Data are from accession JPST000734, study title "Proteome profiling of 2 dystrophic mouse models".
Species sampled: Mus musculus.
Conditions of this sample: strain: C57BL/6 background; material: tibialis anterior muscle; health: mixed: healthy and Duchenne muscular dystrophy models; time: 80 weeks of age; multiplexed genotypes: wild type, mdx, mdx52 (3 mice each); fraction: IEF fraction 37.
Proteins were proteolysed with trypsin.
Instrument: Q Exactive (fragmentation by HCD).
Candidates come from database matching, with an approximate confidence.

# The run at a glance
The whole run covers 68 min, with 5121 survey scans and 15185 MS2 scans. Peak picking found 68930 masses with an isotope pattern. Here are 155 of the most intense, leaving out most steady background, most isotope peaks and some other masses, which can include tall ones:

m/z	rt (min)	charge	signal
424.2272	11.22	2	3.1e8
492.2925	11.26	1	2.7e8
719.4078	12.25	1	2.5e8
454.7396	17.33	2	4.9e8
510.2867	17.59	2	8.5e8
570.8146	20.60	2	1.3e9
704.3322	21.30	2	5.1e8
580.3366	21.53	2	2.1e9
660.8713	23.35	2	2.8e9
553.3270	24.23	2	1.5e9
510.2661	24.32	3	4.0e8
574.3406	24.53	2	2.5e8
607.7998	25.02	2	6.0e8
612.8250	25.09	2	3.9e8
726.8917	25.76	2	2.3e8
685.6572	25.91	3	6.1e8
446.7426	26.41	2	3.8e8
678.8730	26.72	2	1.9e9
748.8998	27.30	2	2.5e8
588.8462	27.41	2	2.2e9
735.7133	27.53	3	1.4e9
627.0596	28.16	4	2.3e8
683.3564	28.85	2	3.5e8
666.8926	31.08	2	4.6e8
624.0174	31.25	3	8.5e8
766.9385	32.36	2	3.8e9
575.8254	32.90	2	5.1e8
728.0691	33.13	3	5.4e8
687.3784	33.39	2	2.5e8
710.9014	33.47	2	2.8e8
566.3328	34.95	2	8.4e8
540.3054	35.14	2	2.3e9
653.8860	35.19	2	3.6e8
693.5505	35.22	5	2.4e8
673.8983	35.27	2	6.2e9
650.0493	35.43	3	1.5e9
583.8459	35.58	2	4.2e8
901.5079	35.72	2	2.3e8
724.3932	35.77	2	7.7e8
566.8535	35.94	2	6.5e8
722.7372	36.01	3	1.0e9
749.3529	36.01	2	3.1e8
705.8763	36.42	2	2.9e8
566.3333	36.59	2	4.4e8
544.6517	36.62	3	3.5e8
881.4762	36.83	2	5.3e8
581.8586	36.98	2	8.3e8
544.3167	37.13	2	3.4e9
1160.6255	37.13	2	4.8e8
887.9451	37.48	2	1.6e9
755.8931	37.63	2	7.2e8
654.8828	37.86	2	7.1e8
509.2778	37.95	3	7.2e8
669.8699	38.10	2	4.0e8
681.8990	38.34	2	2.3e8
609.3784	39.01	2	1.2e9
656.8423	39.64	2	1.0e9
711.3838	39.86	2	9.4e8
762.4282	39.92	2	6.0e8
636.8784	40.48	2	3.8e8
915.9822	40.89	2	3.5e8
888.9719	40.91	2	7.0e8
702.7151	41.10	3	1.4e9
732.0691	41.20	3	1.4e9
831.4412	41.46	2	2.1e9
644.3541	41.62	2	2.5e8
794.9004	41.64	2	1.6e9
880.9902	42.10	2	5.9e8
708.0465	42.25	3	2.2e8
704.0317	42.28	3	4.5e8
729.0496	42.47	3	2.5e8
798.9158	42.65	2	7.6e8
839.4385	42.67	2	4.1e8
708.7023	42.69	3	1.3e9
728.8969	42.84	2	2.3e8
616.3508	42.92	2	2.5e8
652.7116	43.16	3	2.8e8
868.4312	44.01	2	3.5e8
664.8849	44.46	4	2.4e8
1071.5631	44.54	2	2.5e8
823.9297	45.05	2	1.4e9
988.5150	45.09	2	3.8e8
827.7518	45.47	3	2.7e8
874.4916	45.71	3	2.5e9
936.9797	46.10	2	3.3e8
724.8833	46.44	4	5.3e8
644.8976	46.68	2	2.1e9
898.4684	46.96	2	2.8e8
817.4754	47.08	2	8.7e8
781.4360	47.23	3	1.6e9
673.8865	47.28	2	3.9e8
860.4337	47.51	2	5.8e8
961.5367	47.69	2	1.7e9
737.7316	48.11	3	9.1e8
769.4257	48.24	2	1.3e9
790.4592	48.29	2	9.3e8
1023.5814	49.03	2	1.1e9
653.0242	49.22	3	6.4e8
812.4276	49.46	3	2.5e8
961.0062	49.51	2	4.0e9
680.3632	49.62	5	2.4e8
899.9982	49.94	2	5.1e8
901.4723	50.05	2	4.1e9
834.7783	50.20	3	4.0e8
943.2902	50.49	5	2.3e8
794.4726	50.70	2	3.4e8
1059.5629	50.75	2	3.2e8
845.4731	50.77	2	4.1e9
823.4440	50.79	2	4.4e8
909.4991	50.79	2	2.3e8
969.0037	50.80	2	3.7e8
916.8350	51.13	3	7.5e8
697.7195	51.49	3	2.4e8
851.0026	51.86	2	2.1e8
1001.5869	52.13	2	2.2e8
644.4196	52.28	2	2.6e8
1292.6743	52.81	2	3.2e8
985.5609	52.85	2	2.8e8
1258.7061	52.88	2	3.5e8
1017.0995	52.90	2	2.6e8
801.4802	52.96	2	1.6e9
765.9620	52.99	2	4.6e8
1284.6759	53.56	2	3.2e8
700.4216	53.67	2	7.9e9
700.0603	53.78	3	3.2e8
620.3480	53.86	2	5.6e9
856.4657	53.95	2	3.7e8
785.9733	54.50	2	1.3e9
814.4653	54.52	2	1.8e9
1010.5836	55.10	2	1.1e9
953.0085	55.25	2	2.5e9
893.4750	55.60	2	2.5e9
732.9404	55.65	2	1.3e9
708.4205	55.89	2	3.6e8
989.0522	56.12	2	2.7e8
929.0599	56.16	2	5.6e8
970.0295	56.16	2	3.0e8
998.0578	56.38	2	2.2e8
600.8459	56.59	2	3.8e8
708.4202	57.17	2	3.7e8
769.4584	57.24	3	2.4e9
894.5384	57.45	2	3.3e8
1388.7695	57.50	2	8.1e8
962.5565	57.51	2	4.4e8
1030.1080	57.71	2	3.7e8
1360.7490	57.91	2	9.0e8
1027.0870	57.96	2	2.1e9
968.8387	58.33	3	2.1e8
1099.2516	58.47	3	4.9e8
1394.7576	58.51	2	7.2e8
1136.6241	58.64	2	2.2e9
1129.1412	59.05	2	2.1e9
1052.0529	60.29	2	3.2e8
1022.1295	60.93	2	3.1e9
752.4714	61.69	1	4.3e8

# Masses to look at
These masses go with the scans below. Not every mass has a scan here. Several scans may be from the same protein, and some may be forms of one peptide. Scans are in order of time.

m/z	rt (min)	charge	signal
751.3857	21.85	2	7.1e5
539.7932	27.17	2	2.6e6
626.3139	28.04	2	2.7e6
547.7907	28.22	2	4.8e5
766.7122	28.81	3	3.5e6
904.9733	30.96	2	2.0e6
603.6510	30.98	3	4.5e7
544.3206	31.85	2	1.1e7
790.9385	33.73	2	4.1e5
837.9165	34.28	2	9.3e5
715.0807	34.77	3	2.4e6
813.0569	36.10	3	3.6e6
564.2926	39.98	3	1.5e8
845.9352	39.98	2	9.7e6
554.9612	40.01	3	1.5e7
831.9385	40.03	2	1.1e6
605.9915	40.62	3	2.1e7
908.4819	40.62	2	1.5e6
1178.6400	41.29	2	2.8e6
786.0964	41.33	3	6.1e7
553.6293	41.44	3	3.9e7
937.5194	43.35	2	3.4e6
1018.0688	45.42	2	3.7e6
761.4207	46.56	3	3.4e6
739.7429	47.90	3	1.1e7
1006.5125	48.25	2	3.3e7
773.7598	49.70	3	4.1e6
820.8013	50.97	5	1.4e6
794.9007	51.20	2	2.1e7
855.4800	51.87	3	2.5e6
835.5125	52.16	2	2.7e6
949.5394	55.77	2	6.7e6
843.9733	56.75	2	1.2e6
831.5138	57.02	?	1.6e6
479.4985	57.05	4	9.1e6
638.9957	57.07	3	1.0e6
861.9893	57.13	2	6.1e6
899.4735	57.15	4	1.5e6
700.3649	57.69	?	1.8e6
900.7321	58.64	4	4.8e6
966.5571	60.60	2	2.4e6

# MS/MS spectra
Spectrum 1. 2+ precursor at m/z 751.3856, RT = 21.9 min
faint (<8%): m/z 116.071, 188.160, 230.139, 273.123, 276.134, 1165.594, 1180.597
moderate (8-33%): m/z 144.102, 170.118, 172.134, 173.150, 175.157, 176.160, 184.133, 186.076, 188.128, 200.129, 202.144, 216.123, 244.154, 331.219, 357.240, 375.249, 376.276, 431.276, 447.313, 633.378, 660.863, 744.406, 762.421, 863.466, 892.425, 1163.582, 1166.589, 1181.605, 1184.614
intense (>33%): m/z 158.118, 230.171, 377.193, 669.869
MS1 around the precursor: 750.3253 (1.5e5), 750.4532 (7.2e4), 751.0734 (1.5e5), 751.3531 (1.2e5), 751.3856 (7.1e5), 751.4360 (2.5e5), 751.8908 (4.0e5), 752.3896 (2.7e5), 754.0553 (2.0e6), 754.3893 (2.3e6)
ID: unidentified

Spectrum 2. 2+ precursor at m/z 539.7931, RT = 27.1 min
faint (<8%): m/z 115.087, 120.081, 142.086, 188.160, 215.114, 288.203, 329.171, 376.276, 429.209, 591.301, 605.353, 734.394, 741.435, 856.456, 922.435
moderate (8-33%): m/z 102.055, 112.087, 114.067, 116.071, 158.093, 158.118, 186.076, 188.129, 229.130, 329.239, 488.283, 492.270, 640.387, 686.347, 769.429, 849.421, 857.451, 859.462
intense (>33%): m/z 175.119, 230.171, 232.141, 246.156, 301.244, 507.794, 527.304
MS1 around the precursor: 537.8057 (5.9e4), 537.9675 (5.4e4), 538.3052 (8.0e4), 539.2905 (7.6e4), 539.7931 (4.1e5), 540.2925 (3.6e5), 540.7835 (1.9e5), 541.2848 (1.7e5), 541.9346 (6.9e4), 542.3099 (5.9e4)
ID: (tmt)-VM(ox)DLEAR 95%
Peak labels: [(102.055, "E immonium"), (112.087, "R-NH3 immonium"), (158.093, "y1-NH3+"), (175.119, "y1+"), (229.130, "y2-NH3+"), (230.171, "whole tag"), (246.156, "y2+"), (301.244, "a1+"), (329.239, "b1+"), (488.283, "y4+"), (507.794, "precursor-CH4SO++"), (527.304, "b3-CH4SO+"), (591.301, "b3+"), (640.387, "b4-CH4SO+"), (686.347, "y6-CH4SO+"), (769.429, "b5-CH4SO+")]

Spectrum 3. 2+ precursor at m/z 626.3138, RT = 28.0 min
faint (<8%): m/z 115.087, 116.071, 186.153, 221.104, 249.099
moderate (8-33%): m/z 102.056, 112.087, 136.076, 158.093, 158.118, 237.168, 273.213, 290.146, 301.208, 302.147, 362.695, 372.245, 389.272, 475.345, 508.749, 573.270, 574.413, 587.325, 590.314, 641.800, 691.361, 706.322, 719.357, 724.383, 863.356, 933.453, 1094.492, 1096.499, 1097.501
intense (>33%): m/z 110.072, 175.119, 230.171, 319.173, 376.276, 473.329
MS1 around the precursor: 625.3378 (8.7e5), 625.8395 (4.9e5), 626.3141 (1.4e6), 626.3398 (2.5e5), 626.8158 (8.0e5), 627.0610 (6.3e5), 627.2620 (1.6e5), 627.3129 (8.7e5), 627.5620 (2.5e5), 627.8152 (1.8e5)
ID: (tmt)-AAW(diox)EVDSGR 90%
Peak labels: [(102.056, "E immonium"), (112.087, "R-NH3 immonium"), (158.093, "y1-NH3+"), (175.119, "y1+"), (230.171, "whole tag"), (273.213, "a1+"), (301.208, "b1+"), (302.147, "y3-NH3+"), (319.173, "y3+"), (372.245, "b2+"), (590.314, "b3+"), (691.361, "a4+"), (719.357, "b4+"), (863.356, "y7-NH3+"), (933.453, "b6+")]

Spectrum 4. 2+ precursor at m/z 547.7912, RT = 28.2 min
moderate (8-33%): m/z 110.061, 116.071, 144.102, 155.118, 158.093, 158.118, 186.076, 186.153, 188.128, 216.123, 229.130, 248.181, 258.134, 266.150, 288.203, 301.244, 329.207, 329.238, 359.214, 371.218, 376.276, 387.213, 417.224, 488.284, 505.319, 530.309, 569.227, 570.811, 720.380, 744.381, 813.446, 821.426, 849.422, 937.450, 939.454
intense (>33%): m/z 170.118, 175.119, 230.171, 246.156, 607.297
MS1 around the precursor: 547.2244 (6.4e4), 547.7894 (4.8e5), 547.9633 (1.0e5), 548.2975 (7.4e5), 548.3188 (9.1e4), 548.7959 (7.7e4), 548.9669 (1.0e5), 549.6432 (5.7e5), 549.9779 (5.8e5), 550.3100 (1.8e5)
Relative to scan 2, this peptide measures about 16.00 Da heavier. Shared peaks include that scan's b1+, y1+, y2+ and y4+. Shifted by that mass: scan 2's b3+ to 607.297.
ID: (tmt)-VM(diox)DLEAR 90%
Peak labels: [(158.093, "y1-NH3+"), (175.119, "y1+"), (229.130, "y2-NH3+"), (230.171, "whole tag"), (246.156, "y2+"), (301.244, "a1+"), (329.238, "b1+"), (488.284, "y4+"), (607.297, "b3+"), (720.380, "b4+"), (821.426, "a5+"), (849.422, "b5+")]

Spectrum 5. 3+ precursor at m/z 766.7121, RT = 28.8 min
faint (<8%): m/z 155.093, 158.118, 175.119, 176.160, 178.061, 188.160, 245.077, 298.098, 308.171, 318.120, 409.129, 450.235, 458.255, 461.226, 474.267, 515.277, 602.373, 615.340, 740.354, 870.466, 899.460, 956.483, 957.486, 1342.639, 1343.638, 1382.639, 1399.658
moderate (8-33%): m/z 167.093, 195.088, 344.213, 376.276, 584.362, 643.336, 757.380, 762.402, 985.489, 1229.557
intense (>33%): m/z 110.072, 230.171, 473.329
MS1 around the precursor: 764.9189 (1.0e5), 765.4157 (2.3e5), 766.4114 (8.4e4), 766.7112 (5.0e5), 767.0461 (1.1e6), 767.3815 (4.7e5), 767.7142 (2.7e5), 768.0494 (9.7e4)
ID: (tmt)-NNGQNLDEDLGHC(cam)EPK(tmt) 99%
Peak labels: [(110.072, "H immonium"), (167.093, "int GH-CO"), (195.088, "int GH"), (230.171, "whole tag"), (245.077, "int DE"), (298.098, "int HC(cam)"), (308.171, "int LGH"), (344.213, "b1+"), (376.276, "y1+"), (450.235, "y5++"), (458.255, "b2+"), (473.329, "y2+"), (515.277, "b3+"), (584.362, "y3-H2O+"), (602.373, "y3+"), (615.340, "a4+"), (643.336, "b4+"), (740.354, "b5-NH3+"), (757.380, "b5+"), (762.402, "y4+"), (870.466, "b6+"), (899.460, "y5+"), (956.483, "y6+"), (957.486, "y6+ isotope"), (985.489, "b7+"), (1229.557, "b9+"), (1342.639, "b10+"), (1343.638, "b10+ isotope"), (1382.639, "b11-NH3+"), (1399.658, "b11+")]

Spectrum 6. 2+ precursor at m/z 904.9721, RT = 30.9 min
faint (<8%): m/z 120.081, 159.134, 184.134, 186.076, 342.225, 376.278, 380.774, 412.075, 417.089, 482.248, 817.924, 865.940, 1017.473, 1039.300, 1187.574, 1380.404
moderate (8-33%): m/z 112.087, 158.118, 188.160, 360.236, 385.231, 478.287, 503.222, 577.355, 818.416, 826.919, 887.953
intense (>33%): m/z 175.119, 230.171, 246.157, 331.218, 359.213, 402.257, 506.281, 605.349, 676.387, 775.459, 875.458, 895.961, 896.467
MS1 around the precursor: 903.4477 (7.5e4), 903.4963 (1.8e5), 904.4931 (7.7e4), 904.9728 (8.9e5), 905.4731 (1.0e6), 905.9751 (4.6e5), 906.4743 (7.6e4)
ID: (tmt)-EFVAVTGTEEDRAR 99%
Peak labels: [(112.087, "R-NH3 immonium"), (120.081, "F immonium"), (175.119, "y1+"), (230.171, "whole tag"), (246.157, "y2+"), (331.218, "a1+"), (359.213, "b1+"), (385.231, "y3-NH3+"), (402.257, "y3+"), (478.287, "a2+"), (506.281, "b2+"), (577.355, "a3+"), (605.349, "b3+"), (676.387, "b4+"), (775.459, "b5+"), (817.924, "b13++"), (895.961, "precursor-H2O++"), (896.467, "precursor-NH3++"), (1187.574, "y11-NH3+")]

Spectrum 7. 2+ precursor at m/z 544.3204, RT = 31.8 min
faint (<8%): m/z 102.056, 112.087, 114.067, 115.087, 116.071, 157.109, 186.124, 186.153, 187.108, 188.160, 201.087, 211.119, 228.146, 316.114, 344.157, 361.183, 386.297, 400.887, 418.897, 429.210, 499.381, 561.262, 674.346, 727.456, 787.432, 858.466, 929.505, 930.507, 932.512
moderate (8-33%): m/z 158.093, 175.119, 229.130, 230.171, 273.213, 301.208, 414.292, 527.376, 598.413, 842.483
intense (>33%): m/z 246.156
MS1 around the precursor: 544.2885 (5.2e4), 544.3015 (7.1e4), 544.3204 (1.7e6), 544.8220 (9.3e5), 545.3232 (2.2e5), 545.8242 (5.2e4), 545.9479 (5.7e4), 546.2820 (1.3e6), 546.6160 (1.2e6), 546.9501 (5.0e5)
ID: (tmt)-ALLAEDAR 99%
Peak labels: [(102.056, "E immonium"), (112.087, "R-NH3 immonium"), (157.109, "y1-H2O+"), (158.093, "y1-NH3+"), (175.119, "y1+"), (201.087, "int AE"), (228.146, "y2-H2O+"), (229.130, "y2-NH3+"), (230.171, "whole tag"), (246.156, "y2+"), (273.213, "a1+"), (301.208, "b1+"), (316.114, "int AED"), (344.157, "y3-NH3+"), (361.183, "y3+"), (386.297, "a2+"), (414.292, "b2+"), (499.381, "a3+"), (527.376, "b3+"), (561.262, "y5+"), (598.413, "b4+"), (674.346, "y6+"), (727.456, "b5+"), (787.432, "y7+"), (842.483, "b6+")]

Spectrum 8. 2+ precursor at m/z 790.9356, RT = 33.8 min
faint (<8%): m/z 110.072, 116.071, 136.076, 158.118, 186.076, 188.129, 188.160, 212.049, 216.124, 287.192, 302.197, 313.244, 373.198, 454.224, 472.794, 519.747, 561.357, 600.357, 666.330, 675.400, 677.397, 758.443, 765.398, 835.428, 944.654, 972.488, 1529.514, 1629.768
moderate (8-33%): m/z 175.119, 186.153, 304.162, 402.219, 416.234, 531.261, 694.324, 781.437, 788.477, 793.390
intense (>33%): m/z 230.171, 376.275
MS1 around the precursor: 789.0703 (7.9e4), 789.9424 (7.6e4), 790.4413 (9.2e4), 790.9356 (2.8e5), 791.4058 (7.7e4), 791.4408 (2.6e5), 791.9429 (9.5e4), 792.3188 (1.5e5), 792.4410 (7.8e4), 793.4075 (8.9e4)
ID: (tmt)-GDEYVINGQK(tmt) 90%
Peak labels: [(136.076, "Y immonium"), (230.171, "whole tag"), (287.192, "b1+"), (376.275, "y1+"), (402.219, "b2+"), (531.261, "b3+"), (561.357, "y3+"), (666.330, "a4+"), (675.400, "y4+"), (694.324, "b4+"), (765.398, "a5+"), (788.477, "y5+"), (793.390, "b5+")]

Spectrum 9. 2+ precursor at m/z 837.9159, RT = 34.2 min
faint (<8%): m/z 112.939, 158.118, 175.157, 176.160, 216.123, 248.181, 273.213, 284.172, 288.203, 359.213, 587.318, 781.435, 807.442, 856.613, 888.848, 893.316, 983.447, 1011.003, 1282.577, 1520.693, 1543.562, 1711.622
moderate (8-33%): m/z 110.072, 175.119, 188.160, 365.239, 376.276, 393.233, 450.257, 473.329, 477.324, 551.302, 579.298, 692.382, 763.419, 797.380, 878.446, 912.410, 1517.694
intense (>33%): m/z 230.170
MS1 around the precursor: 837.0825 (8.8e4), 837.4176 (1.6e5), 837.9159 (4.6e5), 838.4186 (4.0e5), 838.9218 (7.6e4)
ID: (tmt)-YGELADC(cam)C(cam)TK(tmt) 99%
Peak labels: [(230.170, "whole tag"), (365.239, "a1+"), (376.276, "y1+"), (393.233, "b1+"), (450.257, "b2+"), (477.324, "y2+"), (551.302, "a3+"), (579.298, "b3+"), (692.382, "b4+"), (763.419, "b5+"), (797.380, "y4+"), (878.446, "b6+"), (912.410, "y5+"), (983.447, "y6+")]

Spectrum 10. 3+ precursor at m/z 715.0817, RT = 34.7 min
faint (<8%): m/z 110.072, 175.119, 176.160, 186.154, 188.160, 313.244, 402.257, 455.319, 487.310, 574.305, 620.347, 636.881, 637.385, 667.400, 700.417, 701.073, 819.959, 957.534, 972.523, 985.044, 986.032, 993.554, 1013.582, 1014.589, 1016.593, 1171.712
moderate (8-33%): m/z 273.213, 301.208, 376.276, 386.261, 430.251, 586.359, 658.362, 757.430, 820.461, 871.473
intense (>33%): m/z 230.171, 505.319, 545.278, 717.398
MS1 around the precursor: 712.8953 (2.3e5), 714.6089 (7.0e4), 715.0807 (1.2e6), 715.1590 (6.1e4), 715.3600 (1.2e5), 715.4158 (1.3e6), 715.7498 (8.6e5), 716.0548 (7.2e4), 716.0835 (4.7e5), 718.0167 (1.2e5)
ID: (tmt)-AEDIVNTPK(tmt)PDEK(tmt) 99%
Peak labels: [(230.171, "whole tag"), (273.213, "a1+"), (301.208, "b1+"), (376.276, "y1+"), (402.257, "a2+"), (430.251, "b2+"), (455.319, "int PK(tmt)"), (487.310, "y2-H2O+"), (505.319, "y2+"), (545.278, "b3+"), (586.359, "y6++"), (620.347, "y3+"), (636.881, "y7++"), (658.362, "b4+"), (667.400, "int PK(tmt)PD"), (717.398, "y4+"), (757.430, "b5+"), (819.959, "b11++"), (820.461, "b11++ isotope"), (871.473, "b6+"), (972.523, "b7+"), (1171.712, "y6+")]

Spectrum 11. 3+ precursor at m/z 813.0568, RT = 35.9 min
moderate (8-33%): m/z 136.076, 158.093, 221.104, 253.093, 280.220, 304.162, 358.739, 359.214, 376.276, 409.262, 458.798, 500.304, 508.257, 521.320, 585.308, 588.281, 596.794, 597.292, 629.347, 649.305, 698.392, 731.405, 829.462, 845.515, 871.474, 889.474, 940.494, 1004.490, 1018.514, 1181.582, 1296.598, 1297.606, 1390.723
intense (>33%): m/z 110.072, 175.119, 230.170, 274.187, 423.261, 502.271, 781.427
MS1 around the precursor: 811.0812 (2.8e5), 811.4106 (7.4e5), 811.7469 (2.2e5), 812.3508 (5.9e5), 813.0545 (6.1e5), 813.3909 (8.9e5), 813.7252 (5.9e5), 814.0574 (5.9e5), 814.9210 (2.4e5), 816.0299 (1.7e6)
ID: (tmt)-EE(me)M(ox)LNQHDYESASLQEVR 85%
Peak labels: [(110.072, "H immonium"), (136.076, "Y immonium"), (158.093, "y1-NH3+"), (175.119, "y1+"), (230.170, "whole tag"), (253.093, "int HD"), (274.187, "y2+"), (359.214, "b1+"), (502.271, "b2+"), (585.308, "b3-CH4SO+"), (649.305, "b3+"), (698.392, "b4-CH4SO+"), (731.405, "y6+"), (889.474, "y8+"), (940.494, "b6-CH4SO+"), (1004.490, "b6+"), (1018.514, "y9+"), (1181.582, "y10+"), (1296.598, "y11+"), (1297.606, "y11+ isotope")]

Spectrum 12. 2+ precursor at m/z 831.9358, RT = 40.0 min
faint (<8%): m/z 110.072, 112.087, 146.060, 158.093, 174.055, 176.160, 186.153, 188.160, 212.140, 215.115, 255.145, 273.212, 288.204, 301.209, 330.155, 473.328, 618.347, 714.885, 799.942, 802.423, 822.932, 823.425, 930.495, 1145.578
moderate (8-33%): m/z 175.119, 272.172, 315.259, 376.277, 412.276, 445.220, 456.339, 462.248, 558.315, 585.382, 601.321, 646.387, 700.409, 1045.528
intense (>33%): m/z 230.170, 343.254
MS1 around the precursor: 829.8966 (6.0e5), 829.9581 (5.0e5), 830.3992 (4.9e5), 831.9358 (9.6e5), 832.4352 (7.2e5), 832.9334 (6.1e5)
ID: (tmt)-LIEDTEDW(kyn)RPR 85%
Peak labels: [(112.087, "R-NH3 immonium"), (158.093, "y1-NH3+"), (175.119, "y1+"), (230.170, "whole tag"), (255.145, "y2-NH3+"), (272.172, "y2+"), (315.259, "a1+"), (343.254, "b1+"), (456.339, "b2+"), (585.382, "b3+"), (601.321, "y4-NH3+"), (618.347, "y4+"), (700.409, "b4+"), (822.932, "precursor-H2O++"), (823.425, "precursor-NH3++"), (930.495, "b6+"), (1045.528, "b7+")]

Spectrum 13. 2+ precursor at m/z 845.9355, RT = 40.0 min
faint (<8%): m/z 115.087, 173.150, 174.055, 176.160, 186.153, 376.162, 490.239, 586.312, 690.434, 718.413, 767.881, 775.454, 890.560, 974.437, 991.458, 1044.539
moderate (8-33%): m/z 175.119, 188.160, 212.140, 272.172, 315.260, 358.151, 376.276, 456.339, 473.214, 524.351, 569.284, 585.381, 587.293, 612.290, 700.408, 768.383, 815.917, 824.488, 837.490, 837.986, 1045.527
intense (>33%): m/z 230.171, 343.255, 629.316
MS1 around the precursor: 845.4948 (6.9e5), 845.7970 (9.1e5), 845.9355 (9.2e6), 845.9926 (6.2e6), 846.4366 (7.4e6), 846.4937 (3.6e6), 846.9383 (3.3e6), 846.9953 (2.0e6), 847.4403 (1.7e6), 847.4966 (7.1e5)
Compared with scan 12, the neutral mass is about 28.00 Da heavier. Shared peaks include that scan's b1+, b2+, b3+, b4+, b7+, y1+ and y2+.
ID: (tmt)-LIEDTEDW(diox)RPR 85%
Peak labels: [(175.119, "y1+"), (230.171, "whole tag"), (272.172, "y2+"), (315.260, "a1+"), (343.255, "b1+"), (456.339, "b2+"), (585.381, "b3+"), (629.316, "y4-NH3+"), (700.408, "b4+"), (974.437, "y7-NH3+"), (991.458, "y7+"), (1045.527, "b7+")]

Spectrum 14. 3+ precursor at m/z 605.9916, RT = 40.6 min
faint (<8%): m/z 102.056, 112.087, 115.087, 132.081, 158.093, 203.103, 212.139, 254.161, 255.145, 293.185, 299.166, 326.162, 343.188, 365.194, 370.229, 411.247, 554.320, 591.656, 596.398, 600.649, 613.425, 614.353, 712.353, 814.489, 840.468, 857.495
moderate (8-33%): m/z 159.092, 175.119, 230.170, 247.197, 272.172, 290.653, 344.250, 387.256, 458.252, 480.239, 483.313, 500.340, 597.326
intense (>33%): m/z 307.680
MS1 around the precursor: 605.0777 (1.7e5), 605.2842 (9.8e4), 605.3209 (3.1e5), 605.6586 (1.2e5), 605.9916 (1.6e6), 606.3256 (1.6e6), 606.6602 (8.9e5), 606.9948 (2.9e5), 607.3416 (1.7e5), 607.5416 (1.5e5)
ID: (tmt)-R(cit)LIEDTEDWRPR 90%
Peak labels: [(102.056, "E immonium"), (112.087, "R-NH3 immonium"), (158.093, "y1-NH3+"), (159.092, "W immonium"), (175.119, "y1+"), (230.170, "whole tag"), (254.161, "y2-H2O+"), (255.145, "y2-NH3+"), (272.172, "y2+"), (299.166, "y4-NH3++"), (307.680, "y4++"), (343.188, "int WR"), (365.194, "y5++"), (387.256, "b1+"), (411.247, "y3-NH3+"), (480.239, "y7++"), (483.313, "b2-NH3+"), (500.340, "b2+"), (596.398, "b3-NH3+"), (597.326, "y4-NH3+"), (613.425, "b3+"), (614.353, "y4+"), (712.353, "y5-NH3+"), (840.468, "b5-NH3+"), (857.495, "b5+")]

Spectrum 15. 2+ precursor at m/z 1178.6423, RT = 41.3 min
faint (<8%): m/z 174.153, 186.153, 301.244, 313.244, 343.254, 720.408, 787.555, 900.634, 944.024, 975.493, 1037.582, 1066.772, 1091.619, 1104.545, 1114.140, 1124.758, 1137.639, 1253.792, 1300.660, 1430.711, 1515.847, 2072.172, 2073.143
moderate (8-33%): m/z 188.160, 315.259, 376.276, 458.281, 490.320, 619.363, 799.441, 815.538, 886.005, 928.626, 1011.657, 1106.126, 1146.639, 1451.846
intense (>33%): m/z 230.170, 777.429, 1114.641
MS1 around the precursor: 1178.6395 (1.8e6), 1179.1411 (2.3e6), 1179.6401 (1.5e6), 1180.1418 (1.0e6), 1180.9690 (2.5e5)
ID: (tmt)-IDK(tmt)LM(ox)IEM(ox)DGTENK(tmt) 99%
Peak labels: [(230.170, "whole tag"), (315.259, "a1+"), (343.254, "b1+"), (376.276, "y1+"), (458.281, "b2+"), (490.320, "y2+"), (619.363, "y3+"), (720.408, "y4+"), (777.429, "y5+"), (815.538, "b3+"), (900.634, "a4+"), (928.626, "b4+"), (975.493, "y7-CH4SO+"), (1011.657, "b5-CH4SO+"), (1146.639, "precursor-CH4SO++"), (1253.792, "b7-CH4SO+"), (1515.847, "b9-CH4SO+")]

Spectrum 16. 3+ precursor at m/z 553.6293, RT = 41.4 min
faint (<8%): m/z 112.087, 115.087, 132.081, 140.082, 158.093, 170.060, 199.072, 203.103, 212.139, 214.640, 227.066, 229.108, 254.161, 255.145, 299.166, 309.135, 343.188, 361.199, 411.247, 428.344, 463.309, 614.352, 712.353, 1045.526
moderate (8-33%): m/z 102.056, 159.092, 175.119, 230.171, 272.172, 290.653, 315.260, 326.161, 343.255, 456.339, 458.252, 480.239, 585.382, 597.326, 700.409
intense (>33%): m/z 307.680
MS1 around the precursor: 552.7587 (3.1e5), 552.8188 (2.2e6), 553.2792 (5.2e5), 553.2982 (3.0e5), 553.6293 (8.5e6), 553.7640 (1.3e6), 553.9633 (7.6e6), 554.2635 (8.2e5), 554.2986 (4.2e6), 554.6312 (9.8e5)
Relative to scan 12, this peptide measures about 3.99 Da lighter. Recurring here: scan 12's b1+, b2+, b3+, b4+, b7+, y1+ and y2+. Shifted by that mass: that scan's y4+ to 614.352.
ID: (tmt)-LIEDTEDWRPR 99%
Peak labels: [(102.056, "E immonium"), (112.087, "R-NH3 immonium"), (158.093, "y1-NH3+"), (159.092, "W immonium"), (175.119, "y1+"), (214.640, "y3++"), (230.171, "whole tag"), (254.161, "y2-H2O+"), (255.145, "y2-NH3+"), (272.172, "y2+"), (299.166, "y4-NH3++"), (307.680, "y4++"), (315.260, "a1+"), (343.188, "int WR"), (343.255, "b1+"), (411.247, "y3-NH3+"), (428.344, "a2+"), (456.339, "b2+"), (480.239, "y7++"), (585.382, "b3+"), (597.326, "y4-NH3+"), (614.352, "y4+"), (700.409, "b4+"), (712.353, "y5-NH3+"), (1045.526, "b7+")]

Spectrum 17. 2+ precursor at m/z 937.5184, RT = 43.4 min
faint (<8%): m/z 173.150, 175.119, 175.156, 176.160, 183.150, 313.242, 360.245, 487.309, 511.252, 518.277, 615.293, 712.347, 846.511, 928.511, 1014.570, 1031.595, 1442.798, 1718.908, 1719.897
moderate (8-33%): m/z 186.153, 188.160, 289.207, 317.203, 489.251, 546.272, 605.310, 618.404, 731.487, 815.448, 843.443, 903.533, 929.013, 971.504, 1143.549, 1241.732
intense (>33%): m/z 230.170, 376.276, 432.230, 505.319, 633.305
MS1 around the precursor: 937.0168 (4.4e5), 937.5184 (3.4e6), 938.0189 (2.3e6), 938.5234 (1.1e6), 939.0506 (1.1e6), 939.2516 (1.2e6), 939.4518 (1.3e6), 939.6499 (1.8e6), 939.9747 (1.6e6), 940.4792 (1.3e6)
ID: (tmt)-SDGGSPIQGDIIEK(tmt) 75%
Peak labels: [(230.170, "whole tag"), (289.207, "a1+"), (317.203, "b1+"), (376.276, "y1+"), (432.230, "b2+"), (487.309, "y2-H2O+"), (489.251, "b3+"), (505.319, "y2+"), (511.252, "int PIQGD"), (518.277, "a4+"), (546.272, "b4+"), (605.310, "a5+"), (615.293, "b5-H2O+"), (618.404, "y3+"), (633.305, "b5+"), (712.347, "b6-H2O+"), (731.487, "y4+"), (815.448, "a7+"), (843.443, "b7+"), (846.511, "y5+"), (903.533, "y6+"), (928.511, "precursor-H2O++"), (929.013, "precursor-NH3++"), (971.504, "b8+"), (1014.570, "y7-NH3+"), (1031.595, "y7+"), (1143.549, "b10+"), (1241.732, "y9+"), (1442.798, "y12+")]

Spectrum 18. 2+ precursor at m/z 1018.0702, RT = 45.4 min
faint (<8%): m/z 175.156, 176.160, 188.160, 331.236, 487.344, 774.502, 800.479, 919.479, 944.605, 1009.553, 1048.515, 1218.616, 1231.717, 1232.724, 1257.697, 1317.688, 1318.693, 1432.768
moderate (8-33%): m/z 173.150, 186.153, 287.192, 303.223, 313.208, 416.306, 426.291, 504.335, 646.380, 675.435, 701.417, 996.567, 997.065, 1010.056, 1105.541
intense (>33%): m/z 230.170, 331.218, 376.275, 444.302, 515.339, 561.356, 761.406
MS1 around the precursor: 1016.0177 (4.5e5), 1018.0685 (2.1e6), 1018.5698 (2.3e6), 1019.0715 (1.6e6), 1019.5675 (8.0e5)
ID: (tmt)-TIAMDGTEGLVRGQ(deam)K(tmt) 80%; else (tmt)-TIAMDGTEGLVRGQK(tmt) via the M+1 peak 5%
Peak labels (first sequence): [(230.170, "whole tag"), (303.223, "a1+"), (331.218, "b1+"), (376.275, "y1+"), (416.306, "a2+"), (426.291, "b2-H2O+"), (444.302, "b2+"), (487.344, "a3+"), (515.339, "b3+"), (646.380, "b4+"), (701.417, "y4-NH3+"), (761.406, "b5+"), (800.479, "y5-NH3+"), (919.479, "b7+"), (1009.553, "precursor-NH3++"), (1048.515, "b8+"), (1105.541, "b9+"), (1218.616, "b10+"), (1257.697, "y10-NH3+"), (1317.688, "b11+"), (1318.693, "b11+ isotope")]

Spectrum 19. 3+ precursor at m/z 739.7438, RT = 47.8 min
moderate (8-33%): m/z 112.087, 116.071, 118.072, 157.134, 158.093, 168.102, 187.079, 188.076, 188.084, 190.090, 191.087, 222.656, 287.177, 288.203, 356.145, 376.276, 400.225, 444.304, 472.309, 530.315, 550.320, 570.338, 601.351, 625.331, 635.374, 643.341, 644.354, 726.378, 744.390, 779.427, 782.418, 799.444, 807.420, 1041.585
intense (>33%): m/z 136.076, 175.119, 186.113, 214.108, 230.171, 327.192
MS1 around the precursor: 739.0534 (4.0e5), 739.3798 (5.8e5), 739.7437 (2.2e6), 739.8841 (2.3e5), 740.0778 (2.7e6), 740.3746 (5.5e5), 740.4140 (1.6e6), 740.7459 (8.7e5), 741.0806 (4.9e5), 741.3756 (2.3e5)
ID: (tmt)-ILAGDK(succ)NYITPEELRR 35%
Peak labels: [(112.087, "R-NH3 immonium"), (136.076, "Y immonium"), (158.093, "y1-NH3+"), (175.119, "y1+"), (222.656, "y3++"), (230.171, "whole tag"), (287.177, "y4++"), (356.145, "int PEE"), (400.225, "y6++"), (444.304, "y3+"), (625.331, "int PEELR"), (782.418, "y6-NH3+"), (799.444, "y6+"), (1041.585, "b7+")]

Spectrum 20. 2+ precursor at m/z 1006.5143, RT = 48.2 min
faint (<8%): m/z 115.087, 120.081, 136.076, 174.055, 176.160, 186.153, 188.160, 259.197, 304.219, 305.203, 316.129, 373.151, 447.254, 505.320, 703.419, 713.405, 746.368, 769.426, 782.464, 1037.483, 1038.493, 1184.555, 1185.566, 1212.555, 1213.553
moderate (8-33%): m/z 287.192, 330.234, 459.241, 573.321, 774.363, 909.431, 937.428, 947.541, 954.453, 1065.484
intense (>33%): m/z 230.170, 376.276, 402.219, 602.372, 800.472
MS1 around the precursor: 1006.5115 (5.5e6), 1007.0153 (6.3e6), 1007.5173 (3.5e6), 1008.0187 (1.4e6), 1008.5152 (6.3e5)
ID: (tmt)-GDGPW(diox)YQFPTPEK(tmt) 90%
Peak labels: [(120.081, "F immonium"), (136.076, "Y immonium"), (230.170, "whole tag"), (259.197, "a1+"), (287.192, "b1+"), (316.129, "int PW(diox)"), (373.151, "int GPW(diox)"), (376.276, "y1+"), (402.219, "b2+"), (459.241, "b3+"), (505.320, "y2+"), (602.372, "y3+"), (703.419, "y4+"), (746.368, "a5+"), (774.363, "b5+"), (782.464, "y5-H2O+"), (800.472, "y5+"), (909.431, "a6+"), (937.428, "b6+"), (947.541, "y6+"), (1037.483, "a7+"), (1038.493, "a7+ isotope"), (1065.484, "b7+"), (1184.555, "a8+"), (1185.566, "a8+ isotope"), (1212.555, "b8+"), (1213.553, "b8+ isotope")]

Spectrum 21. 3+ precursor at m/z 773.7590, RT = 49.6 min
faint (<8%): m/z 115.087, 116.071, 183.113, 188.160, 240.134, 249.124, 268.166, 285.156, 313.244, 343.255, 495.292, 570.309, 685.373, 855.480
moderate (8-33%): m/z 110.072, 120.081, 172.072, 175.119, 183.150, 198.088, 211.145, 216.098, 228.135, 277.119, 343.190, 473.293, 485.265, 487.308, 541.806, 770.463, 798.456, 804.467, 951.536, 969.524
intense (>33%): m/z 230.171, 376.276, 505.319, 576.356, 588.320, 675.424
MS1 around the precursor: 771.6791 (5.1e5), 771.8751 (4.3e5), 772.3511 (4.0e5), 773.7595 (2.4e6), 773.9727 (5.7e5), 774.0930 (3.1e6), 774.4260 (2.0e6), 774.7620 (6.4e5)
ID: K(tmt)DDPIGNLNTAFEVAEK(tmt) 90%; else (tmt)-KDDPIGNLNTAFEVAEK(tmt) 10%
Peak labels (first sequence): [(120.081, "F immonium"), (172.072, "int GN"), (183.150, "int PI-CO"), (198.088, "int NT-H2O"), (211.145, "int PI"), (216.098, "int NT"), (228.135, "int NL"), (230.171, "whole tag"), (249.124, "int FE-CO"), (268.166, "int PIG"), (277.119, "int FE"), (285.156, "int IGN"), (343.190, "b4++"), (376.276, "y1+"), (473.293, "b2+"), (485.265, "b7++"), (487.308, "y2-H2O+"), (495.292, "int PIGNL"), (505.319, "y2+"), (541.806, "b8++"), (570.309, "b3-H2O+"), (576.356, "y3+"), (588.320, "b3+"), (675.424, "y4+"), (685.373, "b4+"), (770.463, "a5+"), (798.456, "b5+"), (804.467, "y5+"), (855.480, "b6+"), (951.536, "y6+"), (969.524, "b7+")]

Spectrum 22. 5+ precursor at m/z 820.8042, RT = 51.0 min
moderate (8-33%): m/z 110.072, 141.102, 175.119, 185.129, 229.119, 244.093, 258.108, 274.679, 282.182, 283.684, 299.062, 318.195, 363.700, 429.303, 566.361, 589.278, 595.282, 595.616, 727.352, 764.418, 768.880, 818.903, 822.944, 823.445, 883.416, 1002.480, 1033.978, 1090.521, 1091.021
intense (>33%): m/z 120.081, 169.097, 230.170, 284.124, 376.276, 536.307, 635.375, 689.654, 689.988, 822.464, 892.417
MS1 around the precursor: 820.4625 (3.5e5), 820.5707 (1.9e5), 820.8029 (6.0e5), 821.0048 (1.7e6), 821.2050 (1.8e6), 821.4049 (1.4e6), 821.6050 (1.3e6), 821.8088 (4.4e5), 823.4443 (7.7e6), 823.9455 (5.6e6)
ID: (tmt)-KAHC(cam)LSEVEHDTM(ox)PADLPAIAADFVEDQEVC(cam)K(tmt) 90%
Peak labels: [(110.072, "H immonium"), (120.081, "F immonium"), (141.102, "int PA-CO"), (169.097, "int PA"), (185.129, "int AI"), (229.119, "int EV"), (230.170, "whole tag"), (244.093, "int DQ"), (258.108, "int QE"), (274.679, "b3-H2O++"), (282.182, "int LPA"), (283.684, "b3++"), (284.124, "int PAD"), (318.195, "y3++"), (363.700, "b4++"), (376.276, "y1+"), (429.303, "b2+"), (536.307, "y2+"), (566.361, "b3+"), (595.282, "b13+++"), (595.616, "b13+++ isotope"), (635.375, "y3+"), (689.654, "b16+++"), (689.988, "b16+++ isotope"), (727.352, "b17+++"), (764.418, "y4+"), (818.903, "b12++"), (883.416, "b13-H2O++"), (892.417, "b13++"), (1033.978, "b16++"), (1090.521, "b17++"), (1091.021, "b17++ isotope")]

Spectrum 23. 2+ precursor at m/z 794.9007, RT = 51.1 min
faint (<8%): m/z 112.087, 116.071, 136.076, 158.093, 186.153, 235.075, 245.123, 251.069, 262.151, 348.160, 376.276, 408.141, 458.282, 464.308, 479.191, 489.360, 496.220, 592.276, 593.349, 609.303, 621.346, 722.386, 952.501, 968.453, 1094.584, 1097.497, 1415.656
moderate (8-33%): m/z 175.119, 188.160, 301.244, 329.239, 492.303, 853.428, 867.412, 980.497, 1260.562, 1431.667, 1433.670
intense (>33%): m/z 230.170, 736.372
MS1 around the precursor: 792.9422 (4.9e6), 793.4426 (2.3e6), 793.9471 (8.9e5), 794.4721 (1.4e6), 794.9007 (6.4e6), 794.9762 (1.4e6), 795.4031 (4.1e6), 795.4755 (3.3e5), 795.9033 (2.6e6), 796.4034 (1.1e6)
ID: (tmt)-VYEDMILAM(diox)SR 85%
Peak labels: [(112.087, "R-NH3 immonium"), (136.076, "Y immonium"), (158.093, "y1-NH3+"), (175.119, "y1+"), (230.170, "whole tag"), (235.075, "int AM(diox)"), (245.123, "y2-NH3+"), (251.069, "int M(diox)S"), (262.151, "y2+"), (301.244, "a1+"), (329.239, "b1+"), (348.160, "int LAM(diox)"), (408.141, "int YED"), (464.308, "a2+"), (479.191, "y4-NH3+"), (492.303, "b2+"), (496.220, "y4+"), (592.276, "y5-NH3+"), (593.349, "a3+"), (609.303, "y5+"), (621.346, "b3+"), (722.386, "y6+"), (736.372, "b4+"), (853.428, "y7+"), (867.412, "b5+"), (952.501, "a6+"), (968.453, "y8+"), (980.497, "b6+"), (1097.497, "y9+"), (1260.562, "y10+")]

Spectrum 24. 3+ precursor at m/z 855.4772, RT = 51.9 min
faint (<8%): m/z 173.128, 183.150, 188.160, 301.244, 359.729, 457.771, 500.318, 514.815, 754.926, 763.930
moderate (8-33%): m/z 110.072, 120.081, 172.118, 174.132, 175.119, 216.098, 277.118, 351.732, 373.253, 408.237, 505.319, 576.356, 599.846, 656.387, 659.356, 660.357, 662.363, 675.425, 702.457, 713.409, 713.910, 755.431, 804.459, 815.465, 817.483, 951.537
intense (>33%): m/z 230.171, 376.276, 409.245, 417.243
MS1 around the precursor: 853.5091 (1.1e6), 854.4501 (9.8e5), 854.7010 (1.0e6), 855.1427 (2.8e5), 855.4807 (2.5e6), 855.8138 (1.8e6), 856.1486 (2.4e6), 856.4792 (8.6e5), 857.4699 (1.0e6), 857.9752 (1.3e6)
ID: unassigned

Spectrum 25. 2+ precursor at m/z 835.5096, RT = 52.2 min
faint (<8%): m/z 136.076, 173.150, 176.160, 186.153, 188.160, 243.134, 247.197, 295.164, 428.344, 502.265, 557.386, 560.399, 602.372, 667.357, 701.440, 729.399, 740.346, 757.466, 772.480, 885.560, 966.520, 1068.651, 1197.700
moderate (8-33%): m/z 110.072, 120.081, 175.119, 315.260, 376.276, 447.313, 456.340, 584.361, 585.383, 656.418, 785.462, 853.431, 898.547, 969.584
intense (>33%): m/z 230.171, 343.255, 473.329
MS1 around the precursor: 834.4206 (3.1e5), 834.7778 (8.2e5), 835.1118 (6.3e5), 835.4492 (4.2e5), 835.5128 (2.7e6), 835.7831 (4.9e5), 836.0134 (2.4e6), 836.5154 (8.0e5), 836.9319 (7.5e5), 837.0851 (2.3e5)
ID: (tmt)-ILEAELAVEPK(tmt) 99%
Peak labels: [(230.171, "whole tag"), (243.134, "int LE"), (315.260, "a1+"), (343.255, "b1+"), (376.276, "y1+"), (428.344, "a2+"), (456.340, "b2+"), (473.329, "y2+"), (557.386, "a3+"), (584.361, "y3-H2O+"), (585.383, "b3+"), (602.372, "y3+"), (656.418, "b4+"), (701.440, "y4+"), (757.466, "a5+"), (772.480, "y5+"), (785.462, "b5+"), (885.560, "y6+"), (898.547, "b6+"), (969.584, "b7+"), (1068.651, "b8+"), (1197.700, "b9+")]

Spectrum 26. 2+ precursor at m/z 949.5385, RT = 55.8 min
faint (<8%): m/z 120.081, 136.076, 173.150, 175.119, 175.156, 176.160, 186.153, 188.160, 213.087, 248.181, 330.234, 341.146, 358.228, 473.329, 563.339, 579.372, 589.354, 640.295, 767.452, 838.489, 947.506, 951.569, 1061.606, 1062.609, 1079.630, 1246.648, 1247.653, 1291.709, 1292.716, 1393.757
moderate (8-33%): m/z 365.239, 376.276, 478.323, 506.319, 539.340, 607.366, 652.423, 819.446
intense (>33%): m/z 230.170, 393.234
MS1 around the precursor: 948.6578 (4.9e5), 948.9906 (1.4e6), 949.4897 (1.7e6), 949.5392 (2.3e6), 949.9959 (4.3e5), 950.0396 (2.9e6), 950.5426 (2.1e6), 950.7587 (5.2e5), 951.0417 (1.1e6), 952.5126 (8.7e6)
ID: (tmt)-YITPDQLADLYK(tmt) 99%
Peak labels: [(136.076, "Y immonium"), (213.087, "int PD"), (230.170, "whole tag"), (341.146, "int PDQ"), (365.239, "a1+"), (376.276, "y1+"), (393.234, "b1+"), (478.323, "a2+"), (506.319, "b2+"), (539.340, "y2+"), (579.372, "a3+"), (589.354, "b3-H2O+"), (607.366, "b3+"), (640.295, "int PDQLAD"), (652.423, "y3+"), (767.452, "y4+"), (819.446, "b5+"), (838.489, "y5+"), (947.506, "b6+"), (951.569, "y6+"), (1062.609, "y7-NH3+"), (1079.630, "y7+"), (1246.648, "b9+"), (1247.653, "b9+ isotope"), (1291.709, "y9+"), (1292.716, "y9+ isotope")]

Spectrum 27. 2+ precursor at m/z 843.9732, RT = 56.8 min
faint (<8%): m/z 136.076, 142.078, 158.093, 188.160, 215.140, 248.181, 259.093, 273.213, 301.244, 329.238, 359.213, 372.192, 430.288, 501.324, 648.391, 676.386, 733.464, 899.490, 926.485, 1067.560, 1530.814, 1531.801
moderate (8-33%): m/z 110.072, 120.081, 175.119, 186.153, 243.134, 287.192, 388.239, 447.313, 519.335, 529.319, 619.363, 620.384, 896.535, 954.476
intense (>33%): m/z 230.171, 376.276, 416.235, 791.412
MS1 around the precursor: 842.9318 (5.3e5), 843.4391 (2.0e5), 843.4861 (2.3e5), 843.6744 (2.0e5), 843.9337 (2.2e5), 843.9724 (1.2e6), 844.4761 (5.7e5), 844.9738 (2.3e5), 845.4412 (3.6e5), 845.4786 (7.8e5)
ID: (tmt)-GELFDYLTE(me)K(tmt) 90%
Peak labels: [(120.081, "F immonium"), (136.076, "Y immonium"), (215.140, "int LT"), (230.171, "whole tag"), (243.134, "int EL"), (287.192, "b1+"), (376.276, "y1+"), (388.239, "a2+"), (416.235, "b2+"), (501.324, "a3+"), (519.335, "y2+"), (529.319, "b3+"), (620.384, "y3+"), (648.391, "a4+"), (676.386, "b4+"), (733.464, "y4+"), (791.412, "b5+"), (896.535, "y5+"), (926.485, "a6+"), (954.476, "b6+"), (1067.560, "b7+")]

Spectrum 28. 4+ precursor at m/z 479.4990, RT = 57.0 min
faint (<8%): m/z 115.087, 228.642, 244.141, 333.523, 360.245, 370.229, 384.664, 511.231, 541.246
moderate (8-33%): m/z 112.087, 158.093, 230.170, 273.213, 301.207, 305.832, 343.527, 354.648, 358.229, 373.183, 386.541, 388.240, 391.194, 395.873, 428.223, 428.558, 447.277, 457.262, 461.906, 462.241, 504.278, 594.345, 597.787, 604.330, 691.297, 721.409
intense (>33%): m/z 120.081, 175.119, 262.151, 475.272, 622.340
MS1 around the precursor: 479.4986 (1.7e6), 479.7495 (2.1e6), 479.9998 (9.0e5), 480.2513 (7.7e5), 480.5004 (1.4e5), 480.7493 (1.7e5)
ID: (tmt)-ASSFVLALEPELESR and a calcium ion in place of two protons (+37.947 Da), position not fixed by the fragments 90%
Peak labels: [(112.087, "R-NH3 immonium"), (120.081, "F immonium"), (158.093, "y1-NH3+"), (175.119, "y1+"), (230.170, "whole tag"), (244.141, "y2-H2O+"), (262.151, "y2+"), (273.213, "a1+"), (301.207, "b1+"), (360.245, "a2+"), (370.229, "b2-H2O+"), (373.183, "y3-H2O+"), (388.240, "b2+"), (391.194, "y3+"), (447.277, "a3+"), (457.262, "b3-H2O+"), (475.272, "b3+"), (504.278, "y4+"), (541.246, "y9++"), (594.345, "a4+"), (597.787, "y10++"), (604.330, "b4-H2O+"), (622.340, "b4+"), (721.409, "b5+")]

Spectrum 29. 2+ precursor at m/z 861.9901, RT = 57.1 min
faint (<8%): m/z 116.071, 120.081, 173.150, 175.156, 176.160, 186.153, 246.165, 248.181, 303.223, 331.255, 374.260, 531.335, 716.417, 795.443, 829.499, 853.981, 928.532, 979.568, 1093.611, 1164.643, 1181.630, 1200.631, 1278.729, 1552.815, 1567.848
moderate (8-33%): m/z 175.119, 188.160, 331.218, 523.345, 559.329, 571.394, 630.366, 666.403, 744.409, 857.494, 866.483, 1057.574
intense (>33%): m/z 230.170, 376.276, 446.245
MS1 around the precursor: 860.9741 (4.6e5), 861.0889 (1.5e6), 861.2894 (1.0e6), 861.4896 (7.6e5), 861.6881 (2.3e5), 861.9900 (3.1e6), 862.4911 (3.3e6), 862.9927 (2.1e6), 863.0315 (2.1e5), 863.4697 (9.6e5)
ID: (tmt)-TDIANLAEE(me)FK(tmt) 90%
Peak labels: [(120.081, "F immonium"), (230.170, "whole tag"), (303.223, "a1+"), (331.218, "b1+"), (376.276, "y1+"), (446.245, "b2+"), (523.345, "y2+"), (531.335, "a3+"), (559.329, "b3+"), (630.366, "b4+"), (666.403, "y3+"), (716.417, "a5+"), (744.409, "b5+"), (795.443, "y4+"), (829.499, "a6+"), (857.494, "b6+"), (866.483, "y5+"), (928.532, "b7+"), (979.568, "y6+"), (1057.574, "b8+"), (1093.611, "y7+"), (1164.643, "y8+"), (1200.631, "b9+")]

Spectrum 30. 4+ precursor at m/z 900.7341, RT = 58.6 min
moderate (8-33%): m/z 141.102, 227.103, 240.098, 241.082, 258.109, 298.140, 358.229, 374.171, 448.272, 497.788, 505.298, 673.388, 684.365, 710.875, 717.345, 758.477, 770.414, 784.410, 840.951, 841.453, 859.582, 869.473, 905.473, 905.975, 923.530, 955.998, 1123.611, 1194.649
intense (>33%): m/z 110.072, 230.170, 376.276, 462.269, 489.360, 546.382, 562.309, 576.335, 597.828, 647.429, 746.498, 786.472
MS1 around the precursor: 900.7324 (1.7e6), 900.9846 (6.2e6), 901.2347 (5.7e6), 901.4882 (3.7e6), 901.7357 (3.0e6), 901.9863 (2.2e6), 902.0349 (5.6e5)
ID: (tmt)-QFAPIHAEAPEFIEM(ox)SVEQEILVTGIK(tmt)V 90%
Peak labels: [(110.072, "H immonium"), (227.103, "int PE"), (230.170, "whole tag"), (240.098, "int EQ-H2O"), (258.109, "int EQ"), (298.140, "int EAP"), (358.229, "b1+"), (374.171, "int PEF"), (462.269, "b6++"), (497.788, "b7++"), (505.298, "b2+"), (562.309, "b8++"), (576.335, "b3+"), (597.828, "b9++"), (673.388, "b4+"), (710.875, "b11++"), (746.498, "y5+"), (758.477, "a5+"), (784.410, "b12++"), (786.472, "b5+"), (840.951, "b13++"), (841.453, "b13++ isotope"), (905.473, "b14++"), (905.975, "b14++ isotope"), (923.530, "b6+"), (1123.611, "b8+"), (1194.649, "b9+")]

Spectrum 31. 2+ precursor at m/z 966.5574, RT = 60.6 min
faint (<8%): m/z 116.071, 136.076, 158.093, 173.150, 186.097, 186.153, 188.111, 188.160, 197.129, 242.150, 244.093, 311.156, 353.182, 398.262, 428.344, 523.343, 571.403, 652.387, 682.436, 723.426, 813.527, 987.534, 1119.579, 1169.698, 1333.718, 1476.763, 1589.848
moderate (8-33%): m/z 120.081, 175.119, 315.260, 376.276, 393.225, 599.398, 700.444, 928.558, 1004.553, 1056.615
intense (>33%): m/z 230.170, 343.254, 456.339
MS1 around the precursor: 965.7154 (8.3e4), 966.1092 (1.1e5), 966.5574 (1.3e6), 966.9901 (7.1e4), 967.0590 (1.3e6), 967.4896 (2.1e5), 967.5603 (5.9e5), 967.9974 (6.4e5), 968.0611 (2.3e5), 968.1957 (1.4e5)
ID: (tmt)-LLE(me)TIDQLQLEFAR 90%
Peak labels: [(120.081, "F immonium"), (158.093, "y1-NH3+"), (175.119, "y1+"), (230.170, "whole tag"), (242.150, "int QL"), (244.093, "int DQ"), (315.260, "a1+"), (343.254, "b1+"), (393.225, "y3+"), (428.344, "a2+"), (456.339, "b2+"), (571.403, "a3+"), (599.398, "b3+"), (682.436, "b4-H2O+"), (700.444, "b4+"), (813.527, "b5+"), (928.558, "b6+"), (987.534, "y8-NH3+"), (1004.553, "y8+"), (1056.615, "b7+"), (1119.579, "y9+"), (1169.698, "b8+"), (1333.718, "y11+"), (1476.763, "y12+"), (1589.848, "y13+")]

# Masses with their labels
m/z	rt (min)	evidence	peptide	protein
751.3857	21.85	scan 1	unknown	-
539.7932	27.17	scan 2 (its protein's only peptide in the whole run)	(tmt)-VM(ox)DLEAR	Nhlrc2 (rests on one peptide)
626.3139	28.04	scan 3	(tmt)-AAW(diox)EVDSGR	Acadm
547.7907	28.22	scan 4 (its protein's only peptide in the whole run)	(tmt)-VM(diox)DLEAR	Nhlrc2 (rests on one peptide)
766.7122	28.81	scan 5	(tmt)-NNGQNLDEDLGHC(cam)EPK(tmt)	Grpel1
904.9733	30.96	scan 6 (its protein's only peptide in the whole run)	(tmt)-EFVAVTGTEEDRAR	Nsfl1c (rests on one peptide)
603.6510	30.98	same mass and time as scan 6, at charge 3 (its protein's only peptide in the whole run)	(tmt)-EFVAVTGTEEDRAR	Nsfl1c (rests on one peptide)
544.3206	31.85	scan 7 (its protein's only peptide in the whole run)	(tmt)-ALLAEDAR	Tbrg4 (rests on one peptide)
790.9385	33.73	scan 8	(tmt)-GDEYVINGQK(tmt)	Acadm
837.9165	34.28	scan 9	(tmt)-YGELADC(cam)C(cam)TK(tmt)	Alb
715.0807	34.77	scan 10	(tmt)-AEDIVNTPK(tmt)PDEK(tmt)	Actn3
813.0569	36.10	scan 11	(tmt)-EE(me)M(ox)LNQHDYESASLQEVR	Actn3
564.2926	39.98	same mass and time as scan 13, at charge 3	(tmt)-LIEDTEDW(diox)RPR	Pdlim5
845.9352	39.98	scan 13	(tmt)-LIEDTEDW(diox)RPR	Pdlim5
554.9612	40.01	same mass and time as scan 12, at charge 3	(tmt)-LIEDTEDW(kyn)RPR	Pdlim5
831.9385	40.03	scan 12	(tmt)-LIEDTEDW(kyn)RPR	Pdlim5
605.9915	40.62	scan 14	(tmt)-R(cit)LIEDTEDWRPR	Pdlim5
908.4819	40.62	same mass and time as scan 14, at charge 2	(tmt)-R(cit)LIEDTEDWRPR	Pdlim5
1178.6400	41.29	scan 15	(tmt)-IDK(tmt)LM(ox)IEM(ox)DGTENK(tmt)	Eno1
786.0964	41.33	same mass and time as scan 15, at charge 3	(tmt)-IDK(tmt)LM(ox)IEM(ox)DGTENK(tmt)	Eno1
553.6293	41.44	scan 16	(tmt)-LIEDTEDWRPR	Pdlim5
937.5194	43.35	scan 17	(tmt)-SDGGSPIQGDIIEK(tmt) (uncertain)	-
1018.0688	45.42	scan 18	(tmt)-TIAMDGTEGLVRGQ(deam)K(tmt) (uncertain)	Atp5f1b
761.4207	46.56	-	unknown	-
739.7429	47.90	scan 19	(tmt)-ILAGDK(succ)NYITPEELRR (only a guess)	Actn3, if the peptide is right
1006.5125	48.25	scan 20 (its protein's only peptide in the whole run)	(tmt)-GDGPW(diox)YQFPTPEK(tmt)	Ndufb5 (rests on one peptide)
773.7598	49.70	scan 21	K(tmt)DDPIGNLNTAFEVAEK(tmt) (site uncertain)	Actn3
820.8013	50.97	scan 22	(tmt)-KAHC(cam)LSEVEHDTM(ox)PADLPAIAADFVEDQEVC(cam)K(tmt)	Alb
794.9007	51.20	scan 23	(tmt)-VYEDMILAM(diox)SR	Myom2
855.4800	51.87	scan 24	unknown	-
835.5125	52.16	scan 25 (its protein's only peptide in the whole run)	(tmt)-ILEAELAVEPK(tmt)	Rxrg (or a close relative) (rests on one peptide)
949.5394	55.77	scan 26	(tmt)-YITPDQLADLYK(tmt)	Eno1
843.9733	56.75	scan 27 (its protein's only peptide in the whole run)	(tmt)-GELFDYLTE(me)K(tmt)	Phkg1 (or a close relative) (rests on one peptide)
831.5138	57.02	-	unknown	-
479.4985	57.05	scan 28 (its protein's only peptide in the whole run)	(tmt)-ASSFVLALEPELESR + a calcium ion in place of two protons (+37.947 Da) (site open)	Rpn1 (rests on one peptide)
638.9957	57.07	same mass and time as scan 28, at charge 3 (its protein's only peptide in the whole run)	(tmt)-ASSFVLALEPELESR + a calcium ion in place of two protons (+37.947 Da) (site open)	Rpn1 (rests on one peptide)
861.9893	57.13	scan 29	(tmt)-TDIANLAEE(me)FK(tmt)	Aco2
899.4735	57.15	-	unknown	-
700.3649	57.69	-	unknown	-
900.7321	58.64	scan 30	(tmt)-QFAPIHAEAPEFIEM(ox)SVEQEILVTGIK(tmt)V	Atp5f1b
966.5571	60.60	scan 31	(tmt)-LLE(me)TIDQLQLEFAR	Actn3

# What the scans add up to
- Scans 3 and 8: 2 peptides of Medium-chain specific acyl-CoA dehydrogenase, mitochondrial (Acadm, P45952). These scans cover residues 180-189 and 340-348 of its 421 residues.
- Scans 9 and 22: 2 peptides of Albumin (Alb, P07724). These scans cover residues 108-117 and 310-341 of its 608 residues.
- Scans 10, 11, 21 and 31: 4 peptides of Alpha-actinin-3 (Actn3, O88990). These scans cover residues 211-227, 237-249, 427-444 and 516-529 of its 900 residues. Scan 19 may belong here too.
- Scans 12, 13, 14 and 16: 2 peptides of PDZ and LIM domain protein 5 (Pdlim5, Q8CI51). These scans cover residues 263-274 of its 591 residues.
- Scans 15 and 26: 2 peptides of Alpha-enolase (Eno1, P17182). These scans cover residues 90-103 and 270-281 of its 434 residues.
- Scans 18 and 30: 2 peptides of ATP synthase F(1) complex catalytic subunit beta, mitochondrial (Atp5f1b, P56480). These scans cover residues 110-124 and 162-189 of its 529 residues.